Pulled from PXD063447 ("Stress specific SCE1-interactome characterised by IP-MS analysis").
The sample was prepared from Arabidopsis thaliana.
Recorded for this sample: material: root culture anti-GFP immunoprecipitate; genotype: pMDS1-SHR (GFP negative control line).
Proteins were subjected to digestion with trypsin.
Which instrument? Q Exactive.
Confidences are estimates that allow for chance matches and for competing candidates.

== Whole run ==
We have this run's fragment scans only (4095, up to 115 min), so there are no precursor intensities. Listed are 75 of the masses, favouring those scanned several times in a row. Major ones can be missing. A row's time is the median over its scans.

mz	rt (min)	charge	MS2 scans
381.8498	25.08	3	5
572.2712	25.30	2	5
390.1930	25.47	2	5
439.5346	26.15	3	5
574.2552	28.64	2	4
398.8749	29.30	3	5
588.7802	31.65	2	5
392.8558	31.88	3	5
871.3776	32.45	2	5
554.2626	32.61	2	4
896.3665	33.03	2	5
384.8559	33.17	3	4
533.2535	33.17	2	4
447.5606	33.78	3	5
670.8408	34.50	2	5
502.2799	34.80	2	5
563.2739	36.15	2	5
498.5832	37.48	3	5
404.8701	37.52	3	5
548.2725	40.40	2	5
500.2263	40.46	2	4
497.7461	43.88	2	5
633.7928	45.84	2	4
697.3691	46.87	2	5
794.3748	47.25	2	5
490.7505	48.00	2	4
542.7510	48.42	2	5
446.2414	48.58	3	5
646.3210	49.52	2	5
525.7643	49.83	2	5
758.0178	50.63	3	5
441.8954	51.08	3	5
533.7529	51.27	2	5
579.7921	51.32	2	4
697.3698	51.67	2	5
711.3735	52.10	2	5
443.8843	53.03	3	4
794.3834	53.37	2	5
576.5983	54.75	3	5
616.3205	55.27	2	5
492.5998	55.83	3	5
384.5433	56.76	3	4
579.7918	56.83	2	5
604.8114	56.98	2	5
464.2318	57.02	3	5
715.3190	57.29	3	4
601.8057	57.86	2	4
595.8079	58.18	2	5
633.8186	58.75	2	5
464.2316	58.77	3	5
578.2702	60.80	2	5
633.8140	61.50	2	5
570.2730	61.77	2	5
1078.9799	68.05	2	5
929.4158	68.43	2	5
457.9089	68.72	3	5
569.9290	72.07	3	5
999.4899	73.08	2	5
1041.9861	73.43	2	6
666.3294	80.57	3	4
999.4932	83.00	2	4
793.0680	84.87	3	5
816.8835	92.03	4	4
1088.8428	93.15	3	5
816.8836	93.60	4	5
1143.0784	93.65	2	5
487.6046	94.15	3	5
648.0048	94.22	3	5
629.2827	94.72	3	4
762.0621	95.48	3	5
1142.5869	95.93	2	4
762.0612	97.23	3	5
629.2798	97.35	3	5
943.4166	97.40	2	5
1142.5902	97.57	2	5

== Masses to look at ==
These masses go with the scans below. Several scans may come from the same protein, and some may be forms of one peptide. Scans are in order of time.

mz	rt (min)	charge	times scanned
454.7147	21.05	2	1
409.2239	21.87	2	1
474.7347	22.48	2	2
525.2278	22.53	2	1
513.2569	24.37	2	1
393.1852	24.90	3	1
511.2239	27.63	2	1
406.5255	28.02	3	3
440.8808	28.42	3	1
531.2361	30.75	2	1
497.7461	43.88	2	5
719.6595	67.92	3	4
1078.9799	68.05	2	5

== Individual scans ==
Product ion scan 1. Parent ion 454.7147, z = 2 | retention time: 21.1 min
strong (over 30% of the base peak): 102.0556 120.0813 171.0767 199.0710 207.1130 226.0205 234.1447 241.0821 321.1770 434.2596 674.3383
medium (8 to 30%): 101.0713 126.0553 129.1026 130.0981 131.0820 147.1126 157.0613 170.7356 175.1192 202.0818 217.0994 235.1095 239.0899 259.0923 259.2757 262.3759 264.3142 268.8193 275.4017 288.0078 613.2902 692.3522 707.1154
Top hit: ESEEISSK
Reliability: very high, 99%
Protein: COP1-interactive protein 1 (CIP1, F4JZY1)
Peak labels: a1 102.0556; y1-H2O 129.1026; y1 147.1126; b2-H2O 199.0710; y2 234.1447; y3 321.1770; y4 434.2596; y6-H2O 674.3383; y6 692.3522

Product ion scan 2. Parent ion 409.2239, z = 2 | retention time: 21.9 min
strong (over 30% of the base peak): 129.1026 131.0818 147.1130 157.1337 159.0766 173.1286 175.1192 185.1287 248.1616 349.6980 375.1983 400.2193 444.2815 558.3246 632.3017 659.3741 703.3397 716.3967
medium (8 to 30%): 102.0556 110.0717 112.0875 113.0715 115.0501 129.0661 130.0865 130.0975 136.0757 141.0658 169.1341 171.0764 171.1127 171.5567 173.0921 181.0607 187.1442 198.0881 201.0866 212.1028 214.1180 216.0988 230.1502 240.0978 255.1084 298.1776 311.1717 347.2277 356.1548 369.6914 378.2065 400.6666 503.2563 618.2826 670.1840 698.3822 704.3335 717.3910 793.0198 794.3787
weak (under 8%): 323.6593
Top hit: TGTNPVTK
Reliability: very high, 99%
Protein: WD-40 repeat-containing protein MSI4 (MSI4, O22607)
Peak labels: y1-H2O 129.1026; y1-NH3 130.0865; a2 131.0818; b2-H2O 141.0658; y1 147.1130; b2 159.0766; int. TN-H2O 198.0881; int. NP 212.1028; int. TN 216.0988; y2-H2O 230.1502; y2 248.1616; int. PVT 298.1776; int. NPV 311.1717; y3 347.2277; y7-H2O^2+ 349.6980; b4-H2O 356.1548; precursor-H2O^2+ 400.2193; y4 444.2815; y5 558.3246; y6 659.3741; y7-H2O 698.3822; y7 716.3967; y7 isotope 717.3910

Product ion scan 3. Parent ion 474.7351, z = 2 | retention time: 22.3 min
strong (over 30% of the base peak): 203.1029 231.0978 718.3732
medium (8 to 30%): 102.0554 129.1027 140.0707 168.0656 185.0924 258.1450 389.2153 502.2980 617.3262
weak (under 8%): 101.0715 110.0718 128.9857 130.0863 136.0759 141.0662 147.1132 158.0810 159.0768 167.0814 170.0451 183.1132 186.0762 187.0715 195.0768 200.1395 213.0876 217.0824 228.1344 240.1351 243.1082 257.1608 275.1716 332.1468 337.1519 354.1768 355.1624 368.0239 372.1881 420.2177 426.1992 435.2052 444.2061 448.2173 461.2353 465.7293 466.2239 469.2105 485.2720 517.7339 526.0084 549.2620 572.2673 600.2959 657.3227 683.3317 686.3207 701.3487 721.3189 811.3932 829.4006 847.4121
Top hit: TETDLNQK
Reliability: very high, 99%
Protein: COP1-interactive protein 1 (CIP1, F4JZY1)
Peak labels: imm(Q) 101.0715; imm(E) 102.0554; y1-H2O 129.1027; y1-NH3 130.0863; y1 147.1132; int. LN-CO 200.1395; a2 203.1029; b2-H2O 213.0876; int. TD 217.0824; int. LN 228.1344; b2 231.0978; int. NQ 243.1082; y2-H2O 257.1608; y2-NH3 258.1450; y2 275.1716; b3 332.1468; y3-NH3 372.1881; y3 389.2153; int. TDLN 444.2061; precursor-H2O^2+ 465.7293; precursor-NH3^2+ 466.2239; y4-NH3 485.2720; y4 502.2980; y5-NH3 600.2959; y5 617.3262; y6-NH3 701.3487; y6 718.3732; y7-H2O 829.4006; y7 847.4121

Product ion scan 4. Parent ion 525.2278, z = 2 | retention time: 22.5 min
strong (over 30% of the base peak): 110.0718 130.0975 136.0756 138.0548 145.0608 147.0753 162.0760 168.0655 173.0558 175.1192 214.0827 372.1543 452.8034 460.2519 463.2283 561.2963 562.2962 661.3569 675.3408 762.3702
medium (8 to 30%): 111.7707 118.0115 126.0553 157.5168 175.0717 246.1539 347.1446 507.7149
Top hit: DGDSNTDVAR
Reliability: very high, 99%
Protein: RNA-binding motif protein 25 (RBM25, Q8VY15)
Peak labels: a2 145.0608; b2 173.0558; y1 175.1192; y2 246.1539; y4 460.2519; y5 561.2963; y6 675.3408; y7 762.3702

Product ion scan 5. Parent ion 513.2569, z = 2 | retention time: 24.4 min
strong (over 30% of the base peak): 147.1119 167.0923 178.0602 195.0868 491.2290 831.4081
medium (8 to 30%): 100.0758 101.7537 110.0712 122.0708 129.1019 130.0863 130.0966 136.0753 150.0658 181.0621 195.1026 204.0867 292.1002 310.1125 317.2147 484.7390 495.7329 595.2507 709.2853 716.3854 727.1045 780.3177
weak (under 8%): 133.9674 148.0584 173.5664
Top hit: GHDGEVNAVK
Reliability: high, 90%
Protein: Similarity to unknown protein (Q9FGG0)
Peak labels: imm(H) 110.0712; y1-H2O 129.1019; y1-NH3 130.0863; y1 147.1119; a2 167.0923; b2 195.0868; b3-H2O 292.1002; b3 310.1125; y3 317.2147; y9^2+ 484.7390; b6 595.2507; b7 709.2853; y7 716.3854; b8 780.3177; y8 831.4081

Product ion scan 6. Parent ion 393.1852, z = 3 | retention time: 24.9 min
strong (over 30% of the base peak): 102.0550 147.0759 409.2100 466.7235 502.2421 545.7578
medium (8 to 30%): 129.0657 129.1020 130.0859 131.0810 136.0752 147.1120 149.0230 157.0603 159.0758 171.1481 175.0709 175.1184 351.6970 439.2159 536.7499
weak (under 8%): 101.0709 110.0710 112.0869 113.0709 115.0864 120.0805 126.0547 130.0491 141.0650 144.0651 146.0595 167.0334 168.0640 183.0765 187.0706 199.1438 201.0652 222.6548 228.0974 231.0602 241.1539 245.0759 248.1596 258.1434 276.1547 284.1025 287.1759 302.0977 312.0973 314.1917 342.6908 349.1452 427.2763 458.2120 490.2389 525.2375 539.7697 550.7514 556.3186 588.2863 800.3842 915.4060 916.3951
Top hit: SSADDEELRR
Reliability: very high, 99%
Protein: Exocyst complex component SEC3A (SEC3A, Q9SX85) (or a close relative)
Peak labels: imm(E) 102.0550; imm(R-NH3) 112.0869; int. SA-CO 131.0810; int. SA-H2O 141.0650; a2 147.0759; b2-H2O 157.0603; int. SA 159.0758; b2 175.0709; y1 175.1184; int. AD 187.0706; y3^2+ 222.6548; b3-H2O 228.0974; int. DD 231.0602; int. DE 245.0759; y4^2+ 287.1759; int. ADD 302.0977; y2-NH3 314.1917; y5-H2O^2+ 342.6908; y5^2+ 351.6970; y6^2+ 409.2100; y3-NH3 427.2763; y7-NH3^2+ 458.2120; y7^2+ 466.7235; y8^2+ 502.2421; y9-H2O^2+ 536.7499; y9^2+ 545.7578; y4-NH3 556.3186; y6-NH3 800.3842; y7-NH3 915.4060; y7-NH3 isotope 916.3951

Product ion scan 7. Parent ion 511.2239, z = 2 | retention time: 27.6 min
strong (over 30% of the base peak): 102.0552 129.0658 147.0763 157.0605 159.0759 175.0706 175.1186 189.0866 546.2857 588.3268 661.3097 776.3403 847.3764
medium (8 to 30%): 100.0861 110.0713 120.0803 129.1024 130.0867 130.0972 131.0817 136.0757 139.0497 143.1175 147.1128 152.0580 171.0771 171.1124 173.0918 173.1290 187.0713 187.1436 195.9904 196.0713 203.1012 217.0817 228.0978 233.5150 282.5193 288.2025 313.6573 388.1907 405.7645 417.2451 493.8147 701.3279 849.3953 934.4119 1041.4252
Top hit: SSADDEELR
Reliability: very high, 99%
Protein: Exocyst complex component SEC3A (SEC3A, Q9SX85) (or a close relative)
Peak labels: imm(E) 102.0552; int. SA-CO 131.0817; a2 147.0763; b2-H2O 157.0605; int. SA 159.0759; b2 175.0706; y1 175.1186; int. AD 187.0713; b3-H2O 228.0978; y2 288.2025; y3 417.2451; y4 546.2857; y5 661.3097; y6 776.3403; y7 847.3764; y8 934.4119

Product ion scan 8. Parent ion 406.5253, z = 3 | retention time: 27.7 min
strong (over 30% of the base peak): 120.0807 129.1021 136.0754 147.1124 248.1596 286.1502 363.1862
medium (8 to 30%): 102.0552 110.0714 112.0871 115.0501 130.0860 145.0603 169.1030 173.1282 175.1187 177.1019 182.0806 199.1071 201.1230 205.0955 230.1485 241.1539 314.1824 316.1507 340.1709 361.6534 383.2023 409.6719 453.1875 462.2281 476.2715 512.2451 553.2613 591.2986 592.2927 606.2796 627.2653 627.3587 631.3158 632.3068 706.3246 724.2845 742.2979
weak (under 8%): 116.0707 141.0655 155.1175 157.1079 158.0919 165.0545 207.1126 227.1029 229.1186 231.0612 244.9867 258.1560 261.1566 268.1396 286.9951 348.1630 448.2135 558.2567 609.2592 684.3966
Top hit: REPEDDIDTK
Reliability: very high, 99%
Protein: Nucleolin 1 (NUCL1, Q9FVQ1)
Peak labels: imm(E) 102.0552; imm(R-NH3) 112.0871; y2-NH3^2+ 116.0707; y1-H2O 129.1021; y1-NH3 130.0860; y1 147.1124; int. EP-CO 199.1071; int. DI-CO 201.1230; int. EP 227.1029; int. DI 229.1186; y2-H2O 230.1485; int. DD 231.0612; y2 248.1596; a2 258.1560; b2-H2O 268.1396; b2 286.1502; y3 363.1862; b3 383.2023; y7-NH3^2+ 409.6719; y4 476.2715; b4 512.2451; y5 591.2986; y5 isotope 592.2927; b5-H2O 609.2592; b5 627.2653; y6 706.3246; b6-H2O 724.2845; b6 742.2979

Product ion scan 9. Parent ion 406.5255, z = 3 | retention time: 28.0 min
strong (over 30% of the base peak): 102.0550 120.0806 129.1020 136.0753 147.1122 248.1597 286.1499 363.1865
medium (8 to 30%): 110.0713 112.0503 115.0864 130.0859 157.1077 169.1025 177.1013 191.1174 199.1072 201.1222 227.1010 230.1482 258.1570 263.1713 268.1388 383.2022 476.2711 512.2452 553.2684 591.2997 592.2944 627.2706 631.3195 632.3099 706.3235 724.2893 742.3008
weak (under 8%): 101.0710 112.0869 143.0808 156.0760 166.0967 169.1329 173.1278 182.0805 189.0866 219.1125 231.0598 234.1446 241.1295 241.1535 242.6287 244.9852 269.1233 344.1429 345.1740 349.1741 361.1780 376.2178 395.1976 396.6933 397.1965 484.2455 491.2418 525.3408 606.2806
Same precursor as scan 8 and at about the same time. The peaks in common include that scan's b5, b6, y1, y2, y3, y4, y5 and y6.
Top hit: REPEDDIDTK
Reliability: very high, 99%
Protein: Nucleolin 1 (NUCL1, Q9FVQ1)
Peak labels: imm(E) 102.0550; imm(R-NH3) 112.0869; y1-H2O 129.1020; y1-NH3 130.0859; y1 147.1122; int. EP-CO 199.1072; int. EP 227.1010; y2-H2O 230.1482; int. DD 231.0598; y2 248.1597; a2 258.1570; b2-H2O 268.1388; b2-NH3 269.1233; b2 286.1499; int. DDI 344.1429; y3-H2O 345.1740; y3 363.1865; b3 383.2022; y4 476.2711; a4 484.2455; b4 512.2452; y5 591.2997; b5 627.2706; y6 706.3235; b6-H2O 724.2893; b6 742.3008

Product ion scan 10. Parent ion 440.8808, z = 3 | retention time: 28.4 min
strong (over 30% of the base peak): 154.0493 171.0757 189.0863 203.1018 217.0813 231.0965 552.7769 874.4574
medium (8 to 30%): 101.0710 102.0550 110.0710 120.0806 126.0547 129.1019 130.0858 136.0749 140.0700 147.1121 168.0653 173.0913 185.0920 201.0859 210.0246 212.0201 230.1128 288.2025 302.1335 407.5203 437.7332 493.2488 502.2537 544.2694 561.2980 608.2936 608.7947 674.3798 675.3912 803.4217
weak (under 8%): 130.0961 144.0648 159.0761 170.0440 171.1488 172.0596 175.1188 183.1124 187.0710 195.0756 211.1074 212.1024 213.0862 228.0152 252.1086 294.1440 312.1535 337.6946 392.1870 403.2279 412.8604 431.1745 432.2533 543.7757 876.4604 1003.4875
Top hit: SETEAELEREK
Reliability: very high, 99%
Protein: COP1-interactive protein 1 (CIP1, F4JZY1)
Peak labels: imm(E) 102.0550; y1-H2O 129.1019; y1-NH3 130.0858; y1 147.1121; int. EA-CO 173.0913; a2 189.0863; int. EA 201.0859; int. ET-CO 203.1018; int. ET-H2O 213.0862; b2 217.0813; int. ET 231.0965; int. TEA 302.1335; y5^2+ 337.6946; int. ETEA 431.1745; y3 432.2533; y7^2+ 437.7332; y8-H2O^2+ 493.2488; y8^2+ 502.2537; y9-H2O^2+ 543.7757; y4-NH3 544.2694; y9^2+ 552.7769; y4 561.2980; y10-H2O^2+ 608.2936; y10-H2O^2+ isotope 608.7947; y5 674.3798; y5 isotope 675.3912; y6 803.4217; y7 874.4574

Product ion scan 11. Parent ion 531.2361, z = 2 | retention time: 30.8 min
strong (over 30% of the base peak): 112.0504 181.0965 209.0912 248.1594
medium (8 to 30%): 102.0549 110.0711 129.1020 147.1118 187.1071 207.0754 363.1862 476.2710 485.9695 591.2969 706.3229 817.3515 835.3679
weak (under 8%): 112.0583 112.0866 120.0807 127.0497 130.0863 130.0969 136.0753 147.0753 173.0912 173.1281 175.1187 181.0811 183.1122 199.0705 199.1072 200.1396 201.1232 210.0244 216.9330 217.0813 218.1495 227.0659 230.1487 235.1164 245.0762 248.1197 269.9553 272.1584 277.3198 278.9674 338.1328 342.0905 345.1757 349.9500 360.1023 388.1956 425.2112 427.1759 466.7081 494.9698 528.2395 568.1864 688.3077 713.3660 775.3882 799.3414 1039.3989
Compared with scan 8, this peptide measures about 156.10 Da lighter. Recurring here: that scan's y1, y2, y3, y4, y5 and y6.
Top hit: EPEDDIDTK
Reliability: very high, 99%
Protein: Nucleolin 1 (NUCL1, Q9FVQ1)
Peak labels: a1 102.0549; y1-H2O 129.1020; y1-NH3 130.0863; y1 147.1118; int. DT-H2O 199.0705; a2 199.1072; b2-H2O 209.0912; int. DT 217.0813; int. ED-H2O 227.0659; y2-H2O 230.1487; int. ED 245.0762; y2 248.1594; b3-H2O 338.1328; int. EDD-H2O 342.0905; y3-H2O 345.1757; int. EDD 360.1023; y3 363.1862; y8^2+ 466.7081; y4 476.2710; b5-H2O 568.1864; y5 591.2969; y6-H2O 688.3077; y6 706.3229; y7-H2O 817.3515; y7 835.3679

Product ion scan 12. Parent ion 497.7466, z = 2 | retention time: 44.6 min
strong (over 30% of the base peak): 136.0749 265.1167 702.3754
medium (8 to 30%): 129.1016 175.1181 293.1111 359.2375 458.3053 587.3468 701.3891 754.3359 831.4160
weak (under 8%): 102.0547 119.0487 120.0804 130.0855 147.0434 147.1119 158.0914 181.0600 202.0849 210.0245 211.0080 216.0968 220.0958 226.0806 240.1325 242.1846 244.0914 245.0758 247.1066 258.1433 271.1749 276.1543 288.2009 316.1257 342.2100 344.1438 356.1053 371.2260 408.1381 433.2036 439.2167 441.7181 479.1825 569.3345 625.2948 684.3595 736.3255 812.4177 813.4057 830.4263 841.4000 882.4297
Top hit: unknown

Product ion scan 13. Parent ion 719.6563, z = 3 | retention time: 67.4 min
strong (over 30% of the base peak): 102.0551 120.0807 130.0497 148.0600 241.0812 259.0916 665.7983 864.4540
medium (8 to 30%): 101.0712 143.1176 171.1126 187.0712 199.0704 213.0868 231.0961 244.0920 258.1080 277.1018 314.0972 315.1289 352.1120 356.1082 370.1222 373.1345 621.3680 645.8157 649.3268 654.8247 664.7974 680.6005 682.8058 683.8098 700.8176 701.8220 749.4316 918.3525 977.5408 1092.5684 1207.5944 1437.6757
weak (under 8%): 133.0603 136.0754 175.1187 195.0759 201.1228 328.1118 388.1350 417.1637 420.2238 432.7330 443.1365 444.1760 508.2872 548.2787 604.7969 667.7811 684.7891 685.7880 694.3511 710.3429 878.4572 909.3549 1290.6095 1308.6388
Top hit: VALSHLQDIDDTEADQEEE
Reliability: very high, 99%
Protein: Ankyrin-like protein (T18B16.120, O49673)
Peak labels: imm(Q) 101.0712; imm(E) 102.0551; y1-H2O 130.0497; a2 143.1176; y1 148.0600; b2 171.1126; int. AD 187.0712; int. LS 201.1228; int. TE-H2O 213.0868; int. TE 231.0961; int. QD 244.0920; int. QE 258.1080; y2-H2O 259.0916; y2 277.1018; int. ADQ 315.1289; int. DQE 373.1345; y3-H2O 388.1350; int. DTEA 417.1637; b8^2+ 432.7330; int. EADQ 444.1760; b5 508.2872; b6 621.3680; b12-H2O^2+ 645.8157; b12^2+ 654.8247; b13-H2O^2+ 710.3429; b7 749.4316; b8 864.4540; b9 977.5408; b10 1092.5684; b11 1207.5944; b12 1308.6388; b13 1437.6757

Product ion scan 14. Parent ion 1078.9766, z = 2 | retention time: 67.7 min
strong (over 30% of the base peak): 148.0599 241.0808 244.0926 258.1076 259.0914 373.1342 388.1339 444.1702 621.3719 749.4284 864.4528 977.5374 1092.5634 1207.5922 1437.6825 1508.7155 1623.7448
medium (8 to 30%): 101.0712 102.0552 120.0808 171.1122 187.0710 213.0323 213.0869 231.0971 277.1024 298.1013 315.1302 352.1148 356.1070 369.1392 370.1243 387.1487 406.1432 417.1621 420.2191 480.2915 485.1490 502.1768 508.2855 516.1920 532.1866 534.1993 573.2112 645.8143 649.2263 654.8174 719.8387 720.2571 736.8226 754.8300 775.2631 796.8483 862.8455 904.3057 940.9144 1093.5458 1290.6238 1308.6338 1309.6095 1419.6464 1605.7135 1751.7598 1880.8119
Same neutral mass as scan 13, in a different charge state and at about the same time. Recurring here: that scan's b9, b10, b11, b12, b12^2+, b13, y1 and y2.
Top hit: VALSHLQDIDDTEADQEEE
Reliability: very high, 99%
Protein: Ankyrin-like protein (T18B16.120, O49673)
Peak labels: imm(Q) 101.0712; imm(E) 102.0552; y1 148.0599; b2 171.1122; int. AD 187.0710; int. TE-H2O 213.0869; int. TE 231.0971; int. QD 244.0926; int. QE 258.1076; y2-H2O 259.0914; y2 277.1024; int. ADQ 315.1302; int. QEE-H2O 369.1392; int. DQE 373.1342; int. QEE 387.1487; y3-H2O 388.1339; y3 406.1432; int. DTEA 417.1621; int. EADQ 444.1702; a5 480.2915; int. DQEE 502.1768; b5 508.2855; y4-H2O 516.1920; y4 534.1993; b6 621.3719; b12-H2O^2+ 645.8143; y5 649.2263; b12^2+ 654.8174; y6 720.2571; b7 749.4284; b8 864.4528; b17^2+ 940.9144; b9 977.5374; b10 1092.5634; b11 1207.5922; b12-H2O 1290.6238; b12 1308.6338; b13 1437.6825; b14 1508.7155; b15-H2O 1605.7135; b15 1623.7448

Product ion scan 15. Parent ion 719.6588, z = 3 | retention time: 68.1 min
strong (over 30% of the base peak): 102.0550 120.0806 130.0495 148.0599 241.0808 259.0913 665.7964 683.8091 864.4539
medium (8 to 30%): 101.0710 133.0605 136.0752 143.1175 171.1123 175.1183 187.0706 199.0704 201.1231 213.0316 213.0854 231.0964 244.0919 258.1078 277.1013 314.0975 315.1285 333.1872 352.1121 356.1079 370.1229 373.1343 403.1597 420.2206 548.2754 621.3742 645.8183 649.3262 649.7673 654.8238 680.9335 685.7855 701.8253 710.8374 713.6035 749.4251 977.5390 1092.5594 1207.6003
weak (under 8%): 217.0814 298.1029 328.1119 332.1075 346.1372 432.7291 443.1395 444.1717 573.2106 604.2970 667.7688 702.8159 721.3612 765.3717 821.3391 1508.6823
The same precursor as scan 13. Recurring here: scan 13's b8, b8^2+, b9, b10, b11, b12^2+, y1 and y2.
Top hit: VALSHLQDIDDTEADQEEE
Reliability: high, 90%
Protein: Ankyrin-like protein (T18B16.120, O49673)
Peak labels: imm(Q) 101.0710; imm(E) 102.0550; y1-H2O 130.0495; a2 143.1175; y1 148.0599; b2 171.1123; y2-H2O 259.0913; y2 277.1013; int. DDT-H2O 314.0975; int. ADQ 315.1285; int. DDT 332.1075; int. DQE 373.1343; b8^2+ 432.7291; int. EADQ 444.1717; b11^2+ 604.2970; b6 621.3742; b12-H2O^2+ 645.8183; b12^2+ 654.8238; b13-NH3^2+ 710.8374; b7 749.4251; b8 864.4539; b9 977.5390; b10 1092.5594; b11 1207.6003

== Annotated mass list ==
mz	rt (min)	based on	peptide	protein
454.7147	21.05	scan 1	ESEEISSK	CIP1
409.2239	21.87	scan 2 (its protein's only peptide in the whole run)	TGTNPVTK	MSI4 (rests on one peptide)
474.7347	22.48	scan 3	TETDLNQK	CIP1
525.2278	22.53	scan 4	DGDSNTDVAR	RBM25
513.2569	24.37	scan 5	GHDGEVNAVK	Similarity to unknown protein (Q9FGG0)
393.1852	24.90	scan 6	SSADDEELRR	SEC3A (or a close relative)
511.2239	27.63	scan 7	SSADDEELR	SEC3A (or a close relative)
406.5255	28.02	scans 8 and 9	REPEDDIDTK	NUCL1
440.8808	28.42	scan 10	SETEAELEREK	CIP1
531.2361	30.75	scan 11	EPEDDIDTK	NUCL1
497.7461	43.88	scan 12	no label	-
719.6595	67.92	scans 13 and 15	VALSHLQDIDDTEADQEEE	T18B16.120
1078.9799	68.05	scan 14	VALSHLQDIDDTEADQEEE	T18B16.120

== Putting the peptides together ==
- Scans 1, 3 and 10: 3 peptides of COP1-interactive protein 1 (CIP1, F4JZY1). These scans cover residues 172-179, 211-218 and 1282-1292 of its 1586 residues.
- Scans 6 and 7: 2 peptides of Exocyst complex component SEC3A (SEC3A, Q9SX85). These scans cover residues 4-13 of its 887 residues. Each could also come from a close relative.
- Scans 8, 9 and 11: 2 peptides of Nucleolin 1 (NUCL1, Q9FVQ1). These scans cover residues 25-34 of its 557 residues.